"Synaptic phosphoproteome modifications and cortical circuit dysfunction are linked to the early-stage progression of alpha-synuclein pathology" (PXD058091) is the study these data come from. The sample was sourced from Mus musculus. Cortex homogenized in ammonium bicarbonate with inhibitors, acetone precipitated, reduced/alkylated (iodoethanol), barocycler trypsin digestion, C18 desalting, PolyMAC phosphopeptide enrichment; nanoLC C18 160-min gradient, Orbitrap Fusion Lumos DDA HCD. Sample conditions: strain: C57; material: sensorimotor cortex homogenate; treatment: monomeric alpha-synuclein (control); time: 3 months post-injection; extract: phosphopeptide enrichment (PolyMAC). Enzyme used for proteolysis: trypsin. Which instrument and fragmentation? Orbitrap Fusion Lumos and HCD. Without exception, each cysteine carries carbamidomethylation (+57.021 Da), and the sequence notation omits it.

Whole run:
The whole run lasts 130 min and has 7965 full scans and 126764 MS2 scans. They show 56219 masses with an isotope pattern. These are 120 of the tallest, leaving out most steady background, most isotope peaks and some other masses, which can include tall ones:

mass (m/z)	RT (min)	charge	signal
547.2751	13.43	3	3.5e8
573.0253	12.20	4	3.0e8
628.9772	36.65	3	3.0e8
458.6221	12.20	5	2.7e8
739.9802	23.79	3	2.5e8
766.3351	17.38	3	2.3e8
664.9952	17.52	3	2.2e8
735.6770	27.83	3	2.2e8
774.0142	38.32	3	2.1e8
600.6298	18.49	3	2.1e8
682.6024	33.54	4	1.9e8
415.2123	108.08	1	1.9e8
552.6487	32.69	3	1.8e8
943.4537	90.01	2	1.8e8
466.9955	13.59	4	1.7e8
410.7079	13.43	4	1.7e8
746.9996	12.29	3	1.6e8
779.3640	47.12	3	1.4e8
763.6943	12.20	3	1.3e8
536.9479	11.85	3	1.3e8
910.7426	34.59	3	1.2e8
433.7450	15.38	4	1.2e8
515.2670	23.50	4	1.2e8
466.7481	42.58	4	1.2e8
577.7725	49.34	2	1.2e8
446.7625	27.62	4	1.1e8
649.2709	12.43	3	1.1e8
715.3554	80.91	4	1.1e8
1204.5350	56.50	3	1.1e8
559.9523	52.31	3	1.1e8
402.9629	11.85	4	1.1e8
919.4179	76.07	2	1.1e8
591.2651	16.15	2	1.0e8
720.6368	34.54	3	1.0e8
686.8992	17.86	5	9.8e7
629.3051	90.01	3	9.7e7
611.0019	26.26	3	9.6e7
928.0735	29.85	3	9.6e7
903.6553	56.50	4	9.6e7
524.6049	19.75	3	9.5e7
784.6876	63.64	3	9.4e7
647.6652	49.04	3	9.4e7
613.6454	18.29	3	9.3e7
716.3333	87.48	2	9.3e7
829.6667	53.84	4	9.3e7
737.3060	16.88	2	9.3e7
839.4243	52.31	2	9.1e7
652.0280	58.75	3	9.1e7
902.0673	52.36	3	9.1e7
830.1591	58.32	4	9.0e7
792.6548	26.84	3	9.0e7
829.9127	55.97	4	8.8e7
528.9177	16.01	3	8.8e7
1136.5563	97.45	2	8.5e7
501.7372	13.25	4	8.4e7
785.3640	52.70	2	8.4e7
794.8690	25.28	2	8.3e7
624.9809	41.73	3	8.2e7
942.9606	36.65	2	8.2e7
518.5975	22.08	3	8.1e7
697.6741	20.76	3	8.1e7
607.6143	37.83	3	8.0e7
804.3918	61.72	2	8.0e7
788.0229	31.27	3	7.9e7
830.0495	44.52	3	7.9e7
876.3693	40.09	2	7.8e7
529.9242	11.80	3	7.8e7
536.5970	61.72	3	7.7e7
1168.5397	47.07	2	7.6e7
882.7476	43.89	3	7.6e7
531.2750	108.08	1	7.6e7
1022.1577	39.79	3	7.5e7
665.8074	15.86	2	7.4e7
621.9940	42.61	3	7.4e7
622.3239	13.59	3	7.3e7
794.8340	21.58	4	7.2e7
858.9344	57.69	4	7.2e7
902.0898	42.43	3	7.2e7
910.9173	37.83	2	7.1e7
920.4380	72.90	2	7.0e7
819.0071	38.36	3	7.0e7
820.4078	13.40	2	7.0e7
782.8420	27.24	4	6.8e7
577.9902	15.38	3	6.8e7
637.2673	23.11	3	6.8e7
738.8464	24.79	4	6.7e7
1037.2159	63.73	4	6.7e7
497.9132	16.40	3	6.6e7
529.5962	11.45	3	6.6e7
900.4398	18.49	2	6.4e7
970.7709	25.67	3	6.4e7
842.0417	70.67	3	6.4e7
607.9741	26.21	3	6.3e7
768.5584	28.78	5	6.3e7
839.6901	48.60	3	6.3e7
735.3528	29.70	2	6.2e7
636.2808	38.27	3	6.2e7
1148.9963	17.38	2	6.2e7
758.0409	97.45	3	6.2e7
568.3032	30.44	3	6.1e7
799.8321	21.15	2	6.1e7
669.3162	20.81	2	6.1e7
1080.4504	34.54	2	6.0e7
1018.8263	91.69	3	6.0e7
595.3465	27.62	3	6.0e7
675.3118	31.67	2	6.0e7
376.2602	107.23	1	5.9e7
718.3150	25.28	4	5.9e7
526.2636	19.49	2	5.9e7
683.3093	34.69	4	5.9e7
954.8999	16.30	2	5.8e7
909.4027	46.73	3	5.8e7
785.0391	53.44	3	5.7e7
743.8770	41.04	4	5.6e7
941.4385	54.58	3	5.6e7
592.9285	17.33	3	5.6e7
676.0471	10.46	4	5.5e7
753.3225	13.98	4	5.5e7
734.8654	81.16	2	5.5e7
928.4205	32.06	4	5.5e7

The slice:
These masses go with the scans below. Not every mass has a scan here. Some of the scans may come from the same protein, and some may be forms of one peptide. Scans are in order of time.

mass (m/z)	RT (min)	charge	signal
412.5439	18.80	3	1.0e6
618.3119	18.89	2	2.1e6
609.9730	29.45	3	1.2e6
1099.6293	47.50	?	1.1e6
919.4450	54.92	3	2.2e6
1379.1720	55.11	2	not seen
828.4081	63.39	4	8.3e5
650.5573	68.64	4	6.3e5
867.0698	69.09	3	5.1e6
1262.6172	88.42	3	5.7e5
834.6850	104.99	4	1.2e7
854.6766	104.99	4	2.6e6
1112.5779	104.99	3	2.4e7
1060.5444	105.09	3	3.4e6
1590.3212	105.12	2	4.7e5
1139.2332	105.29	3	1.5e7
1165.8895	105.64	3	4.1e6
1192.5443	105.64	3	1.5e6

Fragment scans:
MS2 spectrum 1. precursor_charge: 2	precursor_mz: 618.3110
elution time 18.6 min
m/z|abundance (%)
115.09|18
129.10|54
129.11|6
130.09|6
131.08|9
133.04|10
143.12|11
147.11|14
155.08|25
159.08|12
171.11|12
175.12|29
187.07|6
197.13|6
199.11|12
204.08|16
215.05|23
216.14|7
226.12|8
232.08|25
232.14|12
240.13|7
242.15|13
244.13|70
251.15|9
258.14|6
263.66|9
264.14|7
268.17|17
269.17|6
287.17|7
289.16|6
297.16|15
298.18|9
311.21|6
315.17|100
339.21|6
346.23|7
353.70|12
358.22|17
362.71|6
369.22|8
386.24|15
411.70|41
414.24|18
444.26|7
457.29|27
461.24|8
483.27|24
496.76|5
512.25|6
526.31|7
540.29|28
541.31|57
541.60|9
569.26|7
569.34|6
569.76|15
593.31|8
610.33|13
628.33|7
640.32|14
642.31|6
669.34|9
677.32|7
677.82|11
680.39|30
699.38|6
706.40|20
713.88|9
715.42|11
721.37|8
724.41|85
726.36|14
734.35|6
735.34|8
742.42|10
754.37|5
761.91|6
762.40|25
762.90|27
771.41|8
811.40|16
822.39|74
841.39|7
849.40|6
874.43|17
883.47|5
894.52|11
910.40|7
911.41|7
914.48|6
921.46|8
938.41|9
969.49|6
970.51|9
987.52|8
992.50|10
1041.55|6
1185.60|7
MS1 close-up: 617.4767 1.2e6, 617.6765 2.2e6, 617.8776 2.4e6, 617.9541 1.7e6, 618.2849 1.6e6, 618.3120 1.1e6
Potential peptides:
1) SGVAVPTS[+79.9663]PKGR: 98%
Identified fragments: 175.12 [y_1 +R] | 232.14 [y_2 +G] | 457.29 [y_4 +PK] | 822.39 [y_7 +PTS[+79.9663]] | 411.70 [y_7++] | 921.46 [y_8 +V] | 461.24 [y_8++] | 992.50 [y_9 +A] | 496.76 [y_9++] | 244.13 [b_3 +SGV] | 315.17 [b_4 +A] | 414.24 [b_5 +V] | 526.31 [y_5-H3PO4] | 724.41 [y_7-H3PO4] | 362.71 [y_7-H3PO4++] | 894.52 [y_9-H3PO4] | 226.12 [b_3-H2O] | 297.16 [b_4-H2O] | 216.14 [a_3] | 287.17 [a_4] | 386.24 [a_5] | 268.17 [internal AVP] | 298.18 [internal VPT] | 369.22 [internal AVPT] | 129.11 [R immonium]

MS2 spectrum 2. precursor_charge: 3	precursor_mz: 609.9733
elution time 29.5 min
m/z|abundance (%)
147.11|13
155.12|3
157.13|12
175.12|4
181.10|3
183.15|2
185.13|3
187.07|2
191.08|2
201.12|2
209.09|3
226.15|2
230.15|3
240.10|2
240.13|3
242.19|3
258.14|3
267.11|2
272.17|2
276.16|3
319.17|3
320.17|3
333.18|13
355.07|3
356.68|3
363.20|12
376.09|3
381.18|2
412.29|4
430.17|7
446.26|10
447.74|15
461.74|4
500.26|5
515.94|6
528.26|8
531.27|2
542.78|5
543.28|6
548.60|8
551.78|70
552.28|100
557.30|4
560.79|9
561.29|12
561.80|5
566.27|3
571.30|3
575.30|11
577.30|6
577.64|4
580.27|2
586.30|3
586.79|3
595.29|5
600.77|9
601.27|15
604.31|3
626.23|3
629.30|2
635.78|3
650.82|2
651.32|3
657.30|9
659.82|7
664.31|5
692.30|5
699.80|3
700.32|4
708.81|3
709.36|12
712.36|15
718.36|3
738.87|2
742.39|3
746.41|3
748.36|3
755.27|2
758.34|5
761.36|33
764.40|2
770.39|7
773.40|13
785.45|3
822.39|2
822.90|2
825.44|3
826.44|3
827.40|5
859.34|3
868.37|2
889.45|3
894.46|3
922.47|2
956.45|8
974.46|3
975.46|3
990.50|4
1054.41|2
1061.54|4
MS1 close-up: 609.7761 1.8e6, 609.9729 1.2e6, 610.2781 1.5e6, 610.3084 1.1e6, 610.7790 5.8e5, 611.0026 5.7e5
Potential peptides:
1) AIKVEQATKPS[+79.9663]FESGR: 98%
Identified fragments: 175.12 [y_1 +R] | 319.17 [y_3 +SG] | 595.29 [y_5 +FE] | 859.34 [y_7 +PS[+79.9663]] | 430.17 [y_7++] | 580.27 [y_10++ +ATK] | 708.81 [y_12++ +EQ] | 758.34 [y_13++ +V] | 822.39 [y_14++ +K] | 548.60 [y_14+++] | 586.30 [y_15+++ +I] | 185.13 [b_2 +AI] | 412.29 [b_4 +KV] | 827.40 [b_15++] | 664.31 [y_6-H3PO4] | 761.36 [y_7-H3PO4] | 381.18 [y_7-H3PO4++] | 889.45 [y_8-H3PO4] | 990.50 [y_9-H3PO4] | 1061.54 [y_10-H3PO4] | 531.27 [y_10-H3PO4++] | 635.78 [y_11-NH3++] | 659.82 [y_12-H3PO4++] | 699.80 [y_12-H2O++] | 709.36 [y_13-H3PO4++] | 773.40 [y_14-H3PO4++] | 157.13 [a_2] | 577.30 [precursor-H3PO4+++] | 822.90 [y_14++ isotope]

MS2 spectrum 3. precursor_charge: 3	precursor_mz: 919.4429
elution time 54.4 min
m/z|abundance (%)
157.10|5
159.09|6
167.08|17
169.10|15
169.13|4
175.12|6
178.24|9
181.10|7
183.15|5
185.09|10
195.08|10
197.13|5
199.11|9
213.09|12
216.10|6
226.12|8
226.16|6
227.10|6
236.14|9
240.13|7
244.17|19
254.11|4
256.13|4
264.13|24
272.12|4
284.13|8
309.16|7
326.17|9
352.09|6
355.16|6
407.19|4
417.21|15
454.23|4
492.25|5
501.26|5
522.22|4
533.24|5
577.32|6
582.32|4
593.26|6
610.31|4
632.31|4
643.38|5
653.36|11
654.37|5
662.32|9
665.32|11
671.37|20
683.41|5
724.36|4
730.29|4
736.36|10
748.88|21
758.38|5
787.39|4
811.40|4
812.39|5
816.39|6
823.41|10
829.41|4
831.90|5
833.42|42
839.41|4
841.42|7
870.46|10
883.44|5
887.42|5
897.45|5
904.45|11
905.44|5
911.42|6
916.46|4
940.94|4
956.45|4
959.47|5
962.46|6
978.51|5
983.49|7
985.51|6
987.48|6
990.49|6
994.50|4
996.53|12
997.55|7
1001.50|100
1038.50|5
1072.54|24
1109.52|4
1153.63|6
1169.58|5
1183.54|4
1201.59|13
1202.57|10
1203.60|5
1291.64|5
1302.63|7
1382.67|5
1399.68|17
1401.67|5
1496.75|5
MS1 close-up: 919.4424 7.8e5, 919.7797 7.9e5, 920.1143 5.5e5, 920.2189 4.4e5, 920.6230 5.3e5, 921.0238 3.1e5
Potential peptides:
1) AKAAETVPDLPS[+79.9663]PPTEAPAPASNTSTR: 99%
Identified fragments: 175.12 [y_1 +R] | 665.32 [y_6] | 736.36 [y_7 +A] | 833.42 [y_8 +P] | 417.21 [y_8++] | 904.45 [y_9 +A] | 1001.50 [y_10 +P] | 501.26 [y_10++] | 1072.54 [y_11 +A] | 1201.59 [y_12 +E] | 1302.63 [y_13 +T] | 1399.68 [y_14 +P] | 1496.75 [y_15 +P] | 748.88 [y_15++] | 671.37 [b_7] | 996.53 [b_10 +PDL] | 962.46 [b_19++] | 816.39 [y_8-NH3] | 887.42 [y_9-NH3] | 983.49 [y_10-H2O] | 492.25 [y_10-H2O++] | 831.90 [y_17-H3PO4++] | 454.23 [b_5-NH3] | 653.36 [b_7-H2O] | 643.38 [a_7] | 169.10 [internal AP] | 169.13 [internal VP-CO] | 181.10 [internal PT-H2O] | 185.09 [internal PD-CO] | 197.13 [internal VP] | 199.11 [internal PT] | 213.09 [internal PD] | 216.10 [internal NT] | 240.13 [internal APA] | 254.11 [internal AAE-H2O] | 256.13 [internal PAS] | 272.12 [internal AAE] | 326.17 [internal PDL]

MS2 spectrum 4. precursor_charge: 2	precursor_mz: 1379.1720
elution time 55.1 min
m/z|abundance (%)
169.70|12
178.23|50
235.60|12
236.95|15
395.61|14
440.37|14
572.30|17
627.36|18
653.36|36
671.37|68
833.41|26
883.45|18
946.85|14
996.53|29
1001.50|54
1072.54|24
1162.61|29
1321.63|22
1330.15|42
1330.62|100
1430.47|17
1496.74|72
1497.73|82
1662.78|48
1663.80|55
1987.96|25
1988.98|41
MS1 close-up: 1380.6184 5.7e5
Potential peptides:
1) AKAAETVPDLPS[+79.9663]PPTEAPAPASNTSTR as its M+1 isotope: 90%
Identified fragments: 833.41 [y_8] | 1001.50 [y_10 +PA] | 1072.54 [y_11 +A] | 1496.74 [y_15] | 572.30 [b_6] | 671.37 [b_7 +V] | 883.45 [b_9 +PD] | 996.53 [b_10 +L] | 1662.78 [y_17-H3PO4] | 1987.96 [y_20-H3PO4] | 653.36 [b_7-H2O] | 1162.61 [b_12-H3PO4] | 1663.80 [y_17-H3PO4 isotope] | 1988.98 [y_20-H3PO4 isotope]

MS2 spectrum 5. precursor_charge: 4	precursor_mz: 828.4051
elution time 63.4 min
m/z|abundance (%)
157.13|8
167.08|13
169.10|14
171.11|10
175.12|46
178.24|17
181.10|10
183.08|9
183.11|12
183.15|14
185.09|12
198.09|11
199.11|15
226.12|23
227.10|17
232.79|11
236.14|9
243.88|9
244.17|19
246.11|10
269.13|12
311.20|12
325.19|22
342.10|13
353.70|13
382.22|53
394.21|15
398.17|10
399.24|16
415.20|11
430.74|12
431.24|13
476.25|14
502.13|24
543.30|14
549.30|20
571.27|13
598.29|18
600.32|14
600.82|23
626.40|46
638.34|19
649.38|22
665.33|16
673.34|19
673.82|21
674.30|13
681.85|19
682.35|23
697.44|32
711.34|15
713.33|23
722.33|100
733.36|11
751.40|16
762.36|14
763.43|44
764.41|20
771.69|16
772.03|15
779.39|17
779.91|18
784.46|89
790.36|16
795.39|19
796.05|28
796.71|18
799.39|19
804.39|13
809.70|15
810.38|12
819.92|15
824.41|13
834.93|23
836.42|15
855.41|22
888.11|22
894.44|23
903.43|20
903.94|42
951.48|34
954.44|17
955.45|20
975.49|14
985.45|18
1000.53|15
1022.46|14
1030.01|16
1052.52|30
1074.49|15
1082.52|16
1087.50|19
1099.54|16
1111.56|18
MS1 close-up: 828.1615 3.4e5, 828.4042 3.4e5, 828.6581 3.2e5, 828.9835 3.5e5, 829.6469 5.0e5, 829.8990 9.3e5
Potential peptides:
1) RLEIHGGPPQNYISSHTS[+79.9663]EENVSAGPAILR as its M+1 isotope: 25%
2) RLEIHGGPPQNYISS[+79.9663]HTSEENVSAGPAILR as its M+1 isotope: 25%
3) RLEIHGGPPQNYIS[+79.9663]SHTSEENVSAGPAILR as its M+1 isotope: 20%
4) RLEIHGGPPQNYISSHT[+79.9663]SEENVSAGPAILR as its M+1 isotope: 15%
Positional isomers that this scan does not fully resolve.
Identified fragments (top candidate): 175.12 [y_1 +R] | 626.40 [y_6] | 697.44 [y_7 +A] | 784.46 [y_8 +S] | 762.36 [y_14++] | 399.24 [b_3 +RLE] | 649.38 [b_5 +IH] | 325.19 [b_5++] | 353.70 [b_6++ +G] | 236.14 [b_6+++] | 763.43 [b_7 +G] | 382.22 [b_7++] | 430.74 [b_8++ +P] | 543.30 [b_10++ +PQ] | 600.32 [b_11++ +N] | 681.85 [b_12++ +Y] | 771.69 [b_20+++] | 809.70 [b_21+++ +N] | 673.34 [b_12-NH3++] | 226.12 [internal AGP] | 431.24 [b_8++ isotope] | 600.82 [b_11++ isotope] | 682.35 [b_12++ isotope]

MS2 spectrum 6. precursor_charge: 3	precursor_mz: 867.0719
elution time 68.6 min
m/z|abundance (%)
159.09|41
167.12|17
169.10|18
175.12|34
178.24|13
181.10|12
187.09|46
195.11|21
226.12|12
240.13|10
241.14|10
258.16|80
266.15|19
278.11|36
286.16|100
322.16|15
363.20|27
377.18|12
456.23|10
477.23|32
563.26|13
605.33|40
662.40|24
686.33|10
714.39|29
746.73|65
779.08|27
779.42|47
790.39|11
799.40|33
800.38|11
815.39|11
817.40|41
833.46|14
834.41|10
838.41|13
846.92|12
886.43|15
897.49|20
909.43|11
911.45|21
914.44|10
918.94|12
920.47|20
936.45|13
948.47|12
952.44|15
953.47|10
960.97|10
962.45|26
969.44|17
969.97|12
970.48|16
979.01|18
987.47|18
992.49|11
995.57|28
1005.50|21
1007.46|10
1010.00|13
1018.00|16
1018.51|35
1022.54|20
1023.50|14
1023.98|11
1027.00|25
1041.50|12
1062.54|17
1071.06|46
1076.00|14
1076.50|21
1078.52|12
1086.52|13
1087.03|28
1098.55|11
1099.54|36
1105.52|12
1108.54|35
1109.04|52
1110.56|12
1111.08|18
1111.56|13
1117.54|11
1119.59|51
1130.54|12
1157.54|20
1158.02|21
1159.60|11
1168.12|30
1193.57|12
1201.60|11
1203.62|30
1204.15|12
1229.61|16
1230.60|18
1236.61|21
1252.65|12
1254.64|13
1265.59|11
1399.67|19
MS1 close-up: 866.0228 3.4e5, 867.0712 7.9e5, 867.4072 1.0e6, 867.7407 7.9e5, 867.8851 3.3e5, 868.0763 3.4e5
Potential peptides:
1) VWYNVENWRPAVTS[+79.9663]PDKNSEK: 98%
Identified fragments: 477.23 [y_4] | 605.33 [y_5 +K] | 817.40 [y_7 +PD] | 969.44 [y_16++] | 1076.00 [y_18++ +NV] | 1157.54 [y_19++ +Y] | 286.16 [b_2 +VW] | 563.26 [b_4 +YN] | 799.40 [y_7-H2O] | 800.38 [y_7-NH3] | 886.43 [y_8-H3PO4] | 987.47 [y_9-H3PO4] | 1254.64 [y_12-H3PO4] | 920.47 [y_16-H3PO4++] | 1027.00 [y_18-H3PO4++] | 1108.54 [y_19-H3PO4++] | 1201.60 [y_20-H3PO4++] | 258.16 [a_2] | 834.41 [precursor-H3PO4+++] | 377.18 [internal YNV] | 159.09 [W immonium] | 1076.50 [y_18++ isotope] | 1109.04 [y_19-H3PO4++ isotope]

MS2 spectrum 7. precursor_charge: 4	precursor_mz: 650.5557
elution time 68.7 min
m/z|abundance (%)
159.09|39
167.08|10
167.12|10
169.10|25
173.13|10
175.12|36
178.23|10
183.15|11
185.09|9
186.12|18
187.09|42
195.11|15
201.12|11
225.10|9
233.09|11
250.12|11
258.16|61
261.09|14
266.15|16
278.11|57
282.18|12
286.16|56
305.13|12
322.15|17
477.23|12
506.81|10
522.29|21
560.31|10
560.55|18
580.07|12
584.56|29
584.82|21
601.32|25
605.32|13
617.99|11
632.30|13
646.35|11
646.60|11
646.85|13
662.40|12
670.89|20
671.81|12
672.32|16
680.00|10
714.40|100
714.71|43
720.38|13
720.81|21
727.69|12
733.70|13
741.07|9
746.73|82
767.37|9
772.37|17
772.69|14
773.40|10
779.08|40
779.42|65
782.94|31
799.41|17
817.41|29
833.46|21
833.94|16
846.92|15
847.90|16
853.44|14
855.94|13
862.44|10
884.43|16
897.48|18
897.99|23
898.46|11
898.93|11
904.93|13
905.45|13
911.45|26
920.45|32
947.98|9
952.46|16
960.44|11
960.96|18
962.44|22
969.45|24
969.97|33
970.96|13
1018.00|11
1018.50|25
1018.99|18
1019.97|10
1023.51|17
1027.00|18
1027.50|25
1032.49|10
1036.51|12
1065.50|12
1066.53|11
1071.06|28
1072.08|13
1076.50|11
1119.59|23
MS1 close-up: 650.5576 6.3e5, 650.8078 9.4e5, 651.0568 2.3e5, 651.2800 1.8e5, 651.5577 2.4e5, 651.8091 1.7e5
The same neutral mass as scan 6, in a different charge state and at about the same time. Shared peaks include scan 6's b_2, y_4, y_5, y_7 and y_16++.
Potential peptides:
1) VWYNVENWRPAVTS[+79.9663]PDKNSEK: 75%
2) VWYNVENWRPAVT[+79.9663]SPDKNSEK: 15%
Positional isomers that this scan does not fully resolve.
Identified fragments (top candidate): 477.23 [y_4] | 605.32 [y_5 +K] | 817.41 [y_7 +PD] | 847.90 [y_14++] | 904.93 [y_15++ +N] | 969.45 [y_16++ +E] | 1018.99 [y_17++ +V] | 286.16 [b_2 +VW] | 799.41 [y_7-H2O] | 855.94 [y_15-H3PO4++] | 920.45 [y_16-H3PO4++] | 960.44 [y_16-H2O++] | 969.97 [y_17-H3PO4++] | 1027.00 [y_18-H3PO4++] | 258.16 [a_2] | 159.09 [W immonium] | 1027.50 [y_18-H3PO4++ isotope]

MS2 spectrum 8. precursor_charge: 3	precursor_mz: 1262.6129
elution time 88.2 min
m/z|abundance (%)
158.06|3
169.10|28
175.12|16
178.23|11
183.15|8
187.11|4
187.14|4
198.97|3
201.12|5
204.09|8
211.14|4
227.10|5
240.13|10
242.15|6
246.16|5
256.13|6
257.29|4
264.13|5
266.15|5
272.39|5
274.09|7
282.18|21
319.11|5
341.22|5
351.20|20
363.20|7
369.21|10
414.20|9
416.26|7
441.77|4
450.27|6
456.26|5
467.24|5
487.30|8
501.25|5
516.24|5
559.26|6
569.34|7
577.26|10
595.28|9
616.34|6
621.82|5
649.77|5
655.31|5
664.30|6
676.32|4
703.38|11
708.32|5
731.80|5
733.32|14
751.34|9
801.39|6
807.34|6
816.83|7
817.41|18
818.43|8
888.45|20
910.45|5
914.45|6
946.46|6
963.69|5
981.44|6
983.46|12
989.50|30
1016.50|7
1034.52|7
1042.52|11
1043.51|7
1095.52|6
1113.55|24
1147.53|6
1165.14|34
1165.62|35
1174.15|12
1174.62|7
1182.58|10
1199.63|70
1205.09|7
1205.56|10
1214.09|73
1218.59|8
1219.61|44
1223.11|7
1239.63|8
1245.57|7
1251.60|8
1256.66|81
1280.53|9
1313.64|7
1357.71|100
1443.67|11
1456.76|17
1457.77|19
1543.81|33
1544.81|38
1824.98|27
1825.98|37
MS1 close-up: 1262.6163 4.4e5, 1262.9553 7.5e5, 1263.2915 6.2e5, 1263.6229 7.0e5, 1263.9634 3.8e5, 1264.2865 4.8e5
Potential peptides:
1) TTAGTYSS[+79.9663]PPPASYSTLQAPALSVTGPITANSEQIAR: 55%
2) TTAGTYS[+79.9663]SPPPASYSTLQAPALSVTGPITANSEQIAR: 15%
3) TTAGTYSSPPPAS[+79.9663]YSTLQAPALSVTGPITANSEQIAR: 5%
Positional isomers that this scan does not fully resolve.
Identified fragments (top candidate): 175.12 [y_1 +R] | 246.16 [y_2 +A] | 487.30 [y_4 +QI] | 616.34 [y_5 +E] | 703.38 [y_6 +S] | 817.41 [y_7 +N] | 888.45 [y_8 +A] | 989.50 [y_9 +T] | 1199.63 [y_11 +PI] | 1256.66 [y_12 +G] | 1357.71 [y_13 +T] | 1456.76 [y_14 +V] | 1543.81 [y_15 +S] | 1824.98 [y_18 +PAL] | 1239.63 [y_12-NH3] | 256.13 [b_3-H2O] | 414.20 [b_5-H2O] | 577.26 [b_6-H2O] | 1280.53 [b_13-H2O] | 240.13 [internal APA] | 266.15 [internal PPA] | 282.18 [internal PAL] | 363.20 [internal PPPA] | 369.21 [internal PALS] | 1457.77 [y_14 isotope] | 1544.81 [y_15 isotope] | 1825.98 [y_18 isotope]

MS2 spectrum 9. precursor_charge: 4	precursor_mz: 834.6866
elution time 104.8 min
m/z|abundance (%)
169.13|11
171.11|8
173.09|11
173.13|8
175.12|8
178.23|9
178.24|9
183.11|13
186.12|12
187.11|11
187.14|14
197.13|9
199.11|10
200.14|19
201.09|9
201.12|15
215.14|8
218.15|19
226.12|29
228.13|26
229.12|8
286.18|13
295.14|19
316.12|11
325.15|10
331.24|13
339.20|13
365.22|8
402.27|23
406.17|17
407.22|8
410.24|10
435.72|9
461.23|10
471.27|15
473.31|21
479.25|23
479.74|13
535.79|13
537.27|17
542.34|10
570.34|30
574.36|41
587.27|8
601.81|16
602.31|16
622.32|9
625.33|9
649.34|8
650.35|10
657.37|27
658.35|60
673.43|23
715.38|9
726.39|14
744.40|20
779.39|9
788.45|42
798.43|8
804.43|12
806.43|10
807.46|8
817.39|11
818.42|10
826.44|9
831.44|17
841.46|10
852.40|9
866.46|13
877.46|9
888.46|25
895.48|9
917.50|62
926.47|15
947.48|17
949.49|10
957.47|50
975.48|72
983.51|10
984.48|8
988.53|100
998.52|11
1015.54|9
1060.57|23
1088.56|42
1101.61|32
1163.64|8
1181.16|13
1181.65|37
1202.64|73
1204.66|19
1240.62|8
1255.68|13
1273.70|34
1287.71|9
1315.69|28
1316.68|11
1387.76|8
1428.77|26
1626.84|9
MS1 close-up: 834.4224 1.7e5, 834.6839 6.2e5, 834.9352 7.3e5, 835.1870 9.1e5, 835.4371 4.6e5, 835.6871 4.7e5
Potential peptides:
1) RLSNVSSSGSINLLES[+79.9663]PQLATLAEDVTAALAK: 99%
Identified fragments: 218.15 [y_2 +AK] | 331.24 [y_3 +L] | 402.27 [y_4 +A] | 473.31 [y_5 +A] | 574.36 [y_6 +T] | 673.43 [y_7 +V] | 788.45 [y_8 +D] | 917.50 [y_9 +E] | 988.53 [y_10 +A] | 1101.61 [y_11 +L] | 1273.70 [y_13 +AT] | 471.27 [b_4] | 570.34 [b_5 +V] | 657.37 [b_6 +S] | 744.40 [b_7 +S] | 831.44 [b_8 +S] | 888.46 [b_9 +G] | 975.48 [b_10 +S] | 1088.56 [b_11 +I] | 601.81 [b_12++ +N] | 1315.69 [b_13 +L] | 658.35 [b_13++] | 1428.77 [b_14 +L] | 200.14 [y_2-H2O] | 201.12 [y_2-NH3] | 1255.68 [y_13-H2O] | 726.39 [b_7-H2O] | 407.22 [b_8-H2O++] | 435.72 [b_9-H2O++] | 957.47 [b_10-H2O] | 479.25 [b_10-H2O++] | 479.74 [b_10-NH3++] | 535.79 [b_11-H2O++] | 649.34 [b_13-H2O++] | 1626.84 [b_16-H3PO4] | 926.47 [b_18-H3PO4++] | 542.34 [a_5] | 1060.57 [a_11] | 1287.71 [a_13] | 173.09 [internal AT] | 187.11 [internal VS] | 187.14 [internal TL-CO] | 197.13 [internal TL-H2O] | 201.09 [internal AE] | 215.14 [internal TL] | 226.12 [internal PQ] | 228.13 [internal IN] | 286.18 [internal LAT] | 316.12 [internal AED] | 339.20 [internal PQL] | 410.24 [internal PQLA] | 602.31 [b_12++ isotope]

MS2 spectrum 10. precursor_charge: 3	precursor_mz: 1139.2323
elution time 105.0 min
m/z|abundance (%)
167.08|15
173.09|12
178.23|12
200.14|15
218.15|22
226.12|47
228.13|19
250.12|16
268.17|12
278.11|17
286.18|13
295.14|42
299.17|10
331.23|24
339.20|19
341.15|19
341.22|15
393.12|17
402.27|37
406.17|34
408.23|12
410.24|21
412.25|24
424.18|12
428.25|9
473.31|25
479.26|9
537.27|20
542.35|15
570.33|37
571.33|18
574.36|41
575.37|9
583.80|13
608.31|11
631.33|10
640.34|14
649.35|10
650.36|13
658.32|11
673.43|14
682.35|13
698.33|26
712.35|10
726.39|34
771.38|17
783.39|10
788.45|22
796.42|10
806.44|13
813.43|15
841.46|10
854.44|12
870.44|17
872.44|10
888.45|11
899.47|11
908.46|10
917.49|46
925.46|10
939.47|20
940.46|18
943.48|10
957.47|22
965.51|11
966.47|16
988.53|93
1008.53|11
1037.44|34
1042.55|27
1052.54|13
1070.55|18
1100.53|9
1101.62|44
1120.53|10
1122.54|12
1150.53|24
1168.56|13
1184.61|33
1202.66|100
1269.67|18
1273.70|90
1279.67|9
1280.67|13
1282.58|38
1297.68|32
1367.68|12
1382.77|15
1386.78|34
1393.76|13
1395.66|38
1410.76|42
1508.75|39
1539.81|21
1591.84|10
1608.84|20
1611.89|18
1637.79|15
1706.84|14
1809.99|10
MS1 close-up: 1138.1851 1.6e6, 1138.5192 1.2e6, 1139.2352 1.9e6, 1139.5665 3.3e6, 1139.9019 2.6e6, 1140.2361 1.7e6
Potential peptides:
1) RLSNVSS[+79.9663]SGSINLLES[+79.9663]PQLATLAEDVTAALAK: 30%
2) RLSNVSSS[+79.9663]GSINLLES[+79.9663]PQLATLAEDVTAALAK: 25%
3) RLSNVSSSGS[+79.9663]INLLES[+79.9663]PQLATLAEDVTAALAK: 20%
4) RLSNVS[+79.9663]SSGSINLLES[+79.9663]PQLATLAEDVTAALAK: 20%
Positional isomers that this scan does not fully resolve.
Identified fragments (top candidate): 218.15 [y_2 +AK] | 331.23 [y_3 +L] | 402.27 [y_4 +A] | 473.31 [y_5 +A] | 574.36 [y_6 +T] | 788.45 [y_8 +DV] | 917.49 [y_9 +E] | 988.53 [y_10 +A] | 1101.62 [y_11 +L] | 1202.66 [y_12 +T] | 1273.70 [y_13 +A] | 1386.78 [y_14 +L] | 1611.89 [y_16 +PQ] | 806.44 [y_16++] | 570.33 [b_5] | 1282.58 [b_12] | 1395.66 [b_13 +L] | 698.33 [b_13++] | 1508.75 [b_14 +L] | 1637.79 [b_15 +E] | 200.14 [y_2-H2O] | 899.47 [y_9-H2O] | 640.34 [b_6-NH3] | 726.39 [b_7-H3PO4] | 813.43 [b_8-H3PO4] | 870.44 [b_9-H3PO4] | 957.47 [b_10-H3PO4] | 1037.44 [b_10-H2O] | 1070.55 [b_11-H3PO4] | 1150.53 [b_11-H2O] | 1184.61 [b_12-H3PO4] | 1297.68 [b_13-H3PO4] | 649.35 [b_13-H3PO4++] | 1410.76 [b_14-H3PO4] | 1539.81 [b_15-H3PO4] | 966.47 [b_18-H3PO4++] | 173.09 [internal AT] | 226.12 [internal PQ] | 228.13 [internal IN] | 268.17 [internal LAT-H2O] | 286.18 [internal LAT] | 339.20 [internal PQL] | 341.22 [internal INL] | 393.12 [internal S[+79.9663]PQ] | 410.24 [internal PQLA] | 428.25 [internal SINL]

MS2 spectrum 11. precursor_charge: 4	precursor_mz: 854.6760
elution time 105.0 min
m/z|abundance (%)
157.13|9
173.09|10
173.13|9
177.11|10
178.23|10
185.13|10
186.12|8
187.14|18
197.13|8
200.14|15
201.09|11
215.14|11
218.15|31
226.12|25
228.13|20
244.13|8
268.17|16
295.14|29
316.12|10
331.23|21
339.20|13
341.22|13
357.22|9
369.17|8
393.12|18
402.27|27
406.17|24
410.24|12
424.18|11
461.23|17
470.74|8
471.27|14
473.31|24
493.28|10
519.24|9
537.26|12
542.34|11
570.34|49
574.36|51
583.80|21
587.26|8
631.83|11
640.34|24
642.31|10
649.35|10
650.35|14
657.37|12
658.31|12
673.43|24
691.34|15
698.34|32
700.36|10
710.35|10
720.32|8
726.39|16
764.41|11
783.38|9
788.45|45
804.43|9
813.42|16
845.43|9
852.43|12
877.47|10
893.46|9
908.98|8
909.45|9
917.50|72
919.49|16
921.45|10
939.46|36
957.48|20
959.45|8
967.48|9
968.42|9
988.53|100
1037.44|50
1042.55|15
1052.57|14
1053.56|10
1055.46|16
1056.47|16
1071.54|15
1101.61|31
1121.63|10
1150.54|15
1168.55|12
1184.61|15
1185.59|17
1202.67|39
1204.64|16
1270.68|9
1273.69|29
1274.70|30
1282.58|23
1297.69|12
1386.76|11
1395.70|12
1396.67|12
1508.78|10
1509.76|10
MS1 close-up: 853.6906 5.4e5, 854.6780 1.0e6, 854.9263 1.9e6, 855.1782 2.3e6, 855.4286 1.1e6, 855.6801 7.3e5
Compared with scan 9, this peptide measures about 79.96 Da heavier. The peaks in common include scan 9's y_5, y_6, y_7, y_8, y_9, y_10, y_11 and y_13. Shifted by that mass, divided by the ion's charge: that scan's b_9 to 968.42, b_10 to 1055.46, b_13++ to 698.34.
Potential peptides:
1) RLSNVSS[+79.9663]SGSINLLES[+79.9663]PQLATLAEDVTAALAK: 60%
2) RLSNVSSS[+79.9663]GSINLLES[+79.9663]PQLATLAEDVTAALAK: 30%
3) RLSNVS[+79.9663]SSGSINLLES[+79.9663]PQLATLAEDVTAALAK: 5%
Positional isomers that this scan does not fully resolve.
Identified fragments (top candidate): 218.15 [y_2 +AK] | 331.23 [y_3 +L] | 402.27 [y_4 +A] | 473.31 [y_5 +A] | 574.36 [y_6 +T] | 673.43 [y_7 +V] | 788.45 [y_8 +D] | 917.50 [y_9 +E] | 988.53 [y_10 +A] | 1101.61 [y_11 +L] | 1202.67 [y_12 +T] | 1273.69 [y_13 +A] | 471.27 [b_4] | 570.34 [b_5 +V] | 657.37 [b_6 +S] | 968.42 [b_9 +S[+79.9663]SG] | 1055.46 [b_10 +S] | 1168.55 [b_11 +I] | 1282.58 [b_12 +N] | 698.34 [b_13++ +L] | 200.14 [y_2-H2O] | 640.34 [b_6-NH3] | 726.39 [b_7-H3PO4] | 813.42 [b_8-H3PO4] | 957.48 [b_10-H3PO4] | 1037.44 [b_10-H2O] | 1150.54 [b_11-H2O] | 1184.61 [b_12-H3PO4] | 1297.69 [b_13-H3PO4] | 649.35 [b_13-H3PO4++] | 542.34 [a_5] | 157.13 [internal LA-CO] | 173.09 [internal AT] | 185.13 [internal LA] | 187.14 [internal TL-CO] | 197.13 [internal TL-H2O] | 201.09 [internal AE] | 215.14 [internal TL] | 226.12 [internal PQ] | 228.13 [internal IN] | 244.13 [internal TAA] | 316.12 [internal AED] | 339.20 [internal PQL] | 341.22 [internal INL] | 357.22 [internal ATLA] | 393.12 [internal S[+79.9663]PQ] | 410.24 [internal PQLA] | 1056.47 [b_10 isotope] | 1274.70 [y_13 isotope]

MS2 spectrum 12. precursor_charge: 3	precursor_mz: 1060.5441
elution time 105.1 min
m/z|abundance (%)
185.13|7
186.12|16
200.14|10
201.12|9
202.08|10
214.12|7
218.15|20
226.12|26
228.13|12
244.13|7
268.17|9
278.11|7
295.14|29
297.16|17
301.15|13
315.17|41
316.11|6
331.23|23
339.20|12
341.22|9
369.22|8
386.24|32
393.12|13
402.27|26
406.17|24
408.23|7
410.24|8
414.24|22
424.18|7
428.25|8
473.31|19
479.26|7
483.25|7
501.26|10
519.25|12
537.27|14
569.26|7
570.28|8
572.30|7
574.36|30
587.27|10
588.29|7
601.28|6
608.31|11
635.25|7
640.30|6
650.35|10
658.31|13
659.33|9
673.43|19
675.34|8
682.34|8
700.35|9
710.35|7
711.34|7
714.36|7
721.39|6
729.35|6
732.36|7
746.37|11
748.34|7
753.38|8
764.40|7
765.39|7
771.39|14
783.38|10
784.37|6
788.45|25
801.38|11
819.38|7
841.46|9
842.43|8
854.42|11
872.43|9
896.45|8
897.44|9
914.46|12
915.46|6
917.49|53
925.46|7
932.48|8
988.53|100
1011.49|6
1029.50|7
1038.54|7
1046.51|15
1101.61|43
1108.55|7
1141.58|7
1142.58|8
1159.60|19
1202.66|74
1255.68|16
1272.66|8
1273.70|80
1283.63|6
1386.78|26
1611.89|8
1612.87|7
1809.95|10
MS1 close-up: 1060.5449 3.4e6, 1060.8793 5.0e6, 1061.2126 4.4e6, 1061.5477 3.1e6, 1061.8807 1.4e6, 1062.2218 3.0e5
Relative to scan 9, the neutral mass is about 156.11 Da lighter. The peaks in common include scan 9's y_5, y_6, y_7, y_8, y_9, y_10, y_11 and y_13. Moved by the same mass: scan 9's b_4 to 315.17 (b_3 here), b_5 to 414.24 (b_4 here), b_6 to 501.26 (b_5 here), b_7 to 588.29 (b_6 here), b_8 to 675.34 (b_7 here).
Potential peptides:
1) LSNVSSSGSINLLES[+79.9663]PQLATLAEDVTAALAK: 99%
Identified fragments: 218.15 [y_2 +AK] | 331.23 [y_3 +L] | 402.27 [y_4 +A] | 473.31 [y_5 +A] | 574.36 [y_6 +T] | 673.43 [y_7 +V] | 788.45 [y_8 +D] | 917.49 [y_9 +E] | 988.53 [y_10 +A] | 1101.61 [y_11 +L] | 1202.66 [y_12 +T] | 1273.70 [y_13 +A] | 1386.78 [y_14 +L] | 1611.89 [y_16 +PQ] | 201.12 [b_2 +LS] | 315.17 [b_3 +N] | 414.24 [b_4 +V] | 501.26 [b_5 +S] | 588.29 [b_6 +S] | 675.34 [b_7 +S] | 732.36 [b_8 +G] | 819.38 [b_9 +S] | 932.48 [b_10 +I] | 1046.51 [b_11 +N] | 1159.60 [b_12 +L] | 200.14 [y_2-H2O] | 1255.68 [y_13-H2O] | 1809.95 [y_18-H3PO4] | 297.16 [b_3-H2O] | 483.25 [b_5-H2O] | 570.28 [b_6-H2O] | 658.31 [b_7-NH3] | 801.38 [b_9-H2O] | 914.46 [b_10-H2O] | 1141.58 [b_12-H2O] | 1142.58 [b_12-NH3] | 386.24 [a_4] | 185.13 [internal LA] | 186.12 [internal NV-CO] | 202.08 [internal SN] | 214.12 [internal NV] | 226.12 [internal PQ] | 228.13 [internal IN] | 244.13 [internal TAA] | 301.15 [internal SNV] | 316.11 [internal AED] | 339.20 [internal PQL] | 341.22 [internal INL] | 393.12 [internal S[+79.9663]PQ] | 410.24 [internal PQLA] | 428.25 [internal SINL]

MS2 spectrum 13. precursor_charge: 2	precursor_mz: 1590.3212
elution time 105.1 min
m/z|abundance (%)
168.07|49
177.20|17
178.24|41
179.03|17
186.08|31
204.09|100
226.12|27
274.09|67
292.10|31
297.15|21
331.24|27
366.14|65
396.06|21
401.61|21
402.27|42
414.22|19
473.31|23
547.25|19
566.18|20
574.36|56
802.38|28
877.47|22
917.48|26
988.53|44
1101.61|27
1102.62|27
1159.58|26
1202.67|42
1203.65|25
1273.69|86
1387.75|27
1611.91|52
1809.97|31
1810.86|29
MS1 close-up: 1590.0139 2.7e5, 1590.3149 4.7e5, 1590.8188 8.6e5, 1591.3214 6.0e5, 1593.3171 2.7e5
Same neutral mass as scan 12, at another charge and at about the same time. Shared peaks include that scan's y_5, y_6, y_9, y_10, y_11, y_12, y_13 and y_16.
Potential peptides:
1) LSNVSSSGSINLLES[+79.9663]PQLATLAEDVTAALAK: 85%
Identified fragments: 331.24 [y_3 +LAK] | 402.27 [y_4 +A] | 473.31 [y_5 +A] | 574.36 [y_6 +T] | 917.48 [y_9 +EDV] | 988.53 [y_10 +A] | 1101.61 [y_11 +L] | 1202.67 [y_12 +T] | 1273.69 [y_13 +A] | 1611.91 [y_16 +PQL] | 1159.58 [b_12] | 1809.97 [y_18-H3PO4] | 297.15 [b_3-H2O] | 226.12 [internal PQ] | 1102.62 [y_11 isotope]

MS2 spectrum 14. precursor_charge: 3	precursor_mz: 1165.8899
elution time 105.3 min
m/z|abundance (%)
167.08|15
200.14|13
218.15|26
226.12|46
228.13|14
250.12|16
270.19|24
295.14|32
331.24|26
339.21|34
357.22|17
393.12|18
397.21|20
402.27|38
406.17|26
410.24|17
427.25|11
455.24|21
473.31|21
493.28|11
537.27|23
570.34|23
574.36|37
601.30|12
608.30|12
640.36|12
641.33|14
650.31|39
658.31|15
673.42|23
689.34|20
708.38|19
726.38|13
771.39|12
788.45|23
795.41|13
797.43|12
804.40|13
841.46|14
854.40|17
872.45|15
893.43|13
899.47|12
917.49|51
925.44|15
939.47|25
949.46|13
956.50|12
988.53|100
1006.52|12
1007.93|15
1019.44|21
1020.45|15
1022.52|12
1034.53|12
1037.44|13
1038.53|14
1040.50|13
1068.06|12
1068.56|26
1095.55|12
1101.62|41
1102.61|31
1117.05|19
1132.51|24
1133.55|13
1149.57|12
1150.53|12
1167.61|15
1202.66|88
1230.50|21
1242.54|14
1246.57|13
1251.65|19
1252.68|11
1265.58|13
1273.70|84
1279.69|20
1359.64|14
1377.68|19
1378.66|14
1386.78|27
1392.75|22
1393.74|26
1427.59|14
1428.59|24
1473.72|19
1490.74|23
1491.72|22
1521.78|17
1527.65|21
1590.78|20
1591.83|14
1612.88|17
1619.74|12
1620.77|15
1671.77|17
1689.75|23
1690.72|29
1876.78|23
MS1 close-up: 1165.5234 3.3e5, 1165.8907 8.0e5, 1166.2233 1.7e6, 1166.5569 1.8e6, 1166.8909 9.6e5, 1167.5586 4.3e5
Potential peptides:
1) RLSNVS[+79.9663]SS[+79.9663]GSINLLES[+79.9663]PQLATLAEDVTAALAK: 20%
2) RLSNVS[+79.9663]SSGS[+79.9663]INLLES[+79.9663]PQLATLAEDVTAALAK: 20%
3) RLSNVSS[+79.9663]S[+79.9663]GSINLLES[+79.9663]PQLATLAEDVTAALAK: 15%
4) RLSNVSS[+79.9663]SGS[+79.9663]INLLES[+79.9663]PQLATLAEDVTAALAK: 15%
Positional isomers that this scan does not fully resolve.
Identified fragments (top candidate): 218.15 [y_2 +AK] | 331.24 [y_3 +L] | 402.27 [y_4 +A] | 473.31 [y_5 +A] | 574.36 [y_6 +T] | 673.42 [y_7 +V] | 788.45 [y_8 +D] | 917.49 [y_9 +E] | 988.53 [y_10 +A] | 1101.62 [y_11 +L] | 1202.66 [y_12 +T] | 1273.70 [y_13 +A] | 1386.78 [y_14 +L] | 270.19 [b_2 +RL] | 570.34 [b_5 +SNV] | 200.14 [y_2-H2O] | 726.38 [b_7-H3PO4] | 1037.44 [b_10-H3PO4] | 1150.53 [b_11-H3PO4] | 1230.50 [b_11-H2O] | 1490.74 [b_14-H3PO4] | 393.12 [internal S[+79.9663]PQ] | 410.24 [internal PQLA]

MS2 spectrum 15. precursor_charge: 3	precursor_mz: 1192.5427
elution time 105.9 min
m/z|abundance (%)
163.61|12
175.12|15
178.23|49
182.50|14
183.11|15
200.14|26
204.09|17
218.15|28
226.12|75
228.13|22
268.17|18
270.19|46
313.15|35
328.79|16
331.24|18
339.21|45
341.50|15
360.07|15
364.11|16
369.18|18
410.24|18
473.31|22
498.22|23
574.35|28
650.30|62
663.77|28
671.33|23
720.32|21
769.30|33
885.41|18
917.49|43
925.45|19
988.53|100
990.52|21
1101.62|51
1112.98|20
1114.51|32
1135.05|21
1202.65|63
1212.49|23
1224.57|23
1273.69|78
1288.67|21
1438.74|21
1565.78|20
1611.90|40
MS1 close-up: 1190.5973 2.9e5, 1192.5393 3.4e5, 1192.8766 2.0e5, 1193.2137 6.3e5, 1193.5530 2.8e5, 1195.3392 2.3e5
Potential peptides:
1) RLS[+79.9663]NVSS[+79.9663]S[+79.9663]GS[+79.9663]INLLESPQLATLAEDVTAALAK: 15%
2) RLS[+79.9663]NVS[+79.9663]S[+79.9663]SGS[+79.9663]INLLESPQLATLAEDVTAALAK: 15%
3) RLS[+79.9663]NVS[+79.9663]SS[+79.9663]GS[+79.9663]INLLESPQLATLAEDVTAALAK: 15%
4) RLS[+79.9663]NVS[+79.9663]S[+79.9663]S[+79.9663]GSINLLESPQLATLAEDVTAALAK: 10%
Positional isomers that this scan does not fully resolve.
Identified fragments (top candidate): 218.15 [y_2 +AK] | 331.24 [y_3 +L] | 473.31 [y_5 +AA] | 574.35 [y_6 +T] | 917.49 [y_9 +EDV] | 988.53 [y_10 +A] | 1101.62 [y_11 +L] | 1202.65 [y_12 +T] | 1273.69 [y_13 +A] | 1611.90 [y_16 +PQL] | 270.19 [b_2 +RL] | 650.30 [b_5 +S[+79.9663]NV] | 369.18 [b_6++ +S] | 200.14 [y_2-H2O] | 769.30 [b_13-H3PO4++] | 226.12 [internal PQ] | 228.13 [internal IN] | 313.15 [internal SPQ]

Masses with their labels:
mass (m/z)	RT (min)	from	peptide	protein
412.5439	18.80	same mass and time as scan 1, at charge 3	SGVAVPTS[+79.9663]PKGR	Pdcd4
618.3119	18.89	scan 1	SGVAVPTS[+79.9663]PKGR	Pdcd4
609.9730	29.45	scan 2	AIKVEQATKPS[+79.9663]FESGR	Rbmx (or a close relative)
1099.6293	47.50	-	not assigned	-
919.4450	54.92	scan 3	AKAAETVPDLPS[+79.9663]PPTEAPAPASNTSTR	Tom1l2
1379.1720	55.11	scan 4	AKAAETVPDLPS[+79.9663]PPTEAPAPASNTSTR as its M+1 isotope	Tom1l2
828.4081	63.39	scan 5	RLEIHGGPPQNYISSHTS[+79.9663]EENVSAGPAILR as its M+1 isotope (site uncertain)	Dmxl1
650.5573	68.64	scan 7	VWYNVENWRPAVTS[+79.9663]PDKNSEK (site uncertain)	Dmxl1
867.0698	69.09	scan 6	VWYNVENWRPAVTS[+79.9663]PDKNSEK	Dmxl1
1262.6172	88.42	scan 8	TTAGTYSS[+79.9663]PPPASYSTLQAPALSVTGPITANSEQIAR (uncertain)	Tom1l2, if the peptide is right
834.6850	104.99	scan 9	RLSNVSSSGSINLLES[+79.9663]PQLATLAEDVTAALAK	Map2
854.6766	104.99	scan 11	RLSNVSS[+79.9663]SGSINLLES[+79.9663]PQLATLAEDVTAALAK (site uncertain)	Map2
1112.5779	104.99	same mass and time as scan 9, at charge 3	RLSNVSSSGSINLLES[+79.9663]PQLATLAEDVTAALAK	Map2
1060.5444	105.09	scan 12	LSNVSSSGSINLLES[+79.9663]PQLATLAEDVTAALAK	Map2
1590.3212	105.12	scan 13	LSNVSSSGSINLLES[+79.9663]PQLATLAEDVTAALAK	Map2
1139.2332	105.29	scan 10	RLSNVSS[+79.9663]SGSINLLES[+79.9663]PQLATLAEDVTAALAK (site uncertain)	Map2
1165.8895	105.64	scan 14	RLSNVS[+79.9663]SS[+79.9663]GSINLLES[+79.9663]PQLATLAEDVTAALAK (only a guess)	Map2, if the peptide is right
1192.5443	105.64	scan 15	RLS[+79.9663]NVSS[+79.9663]S[+79.9663]GS[+79.9663]INLLESPQLATLAEDVTAALAK (only a guess)	Map2, if the peptide is right

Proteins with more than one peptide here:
- Scans 5, 6 and 7: 2 peptides of DmX-like protein 1 (Dmxl1, Q6PNC0). These scans cover residues 193-213 and 2526-2555 of its 3013 residues.
- Scans 9, 10, 11, 12 and 13: 2 peptides of Microtubule-associated protein 2 (Map2, P20357). These scans cover residues 1794-1825 of its 1828 residues. Scans 14 and 15 may belong here too.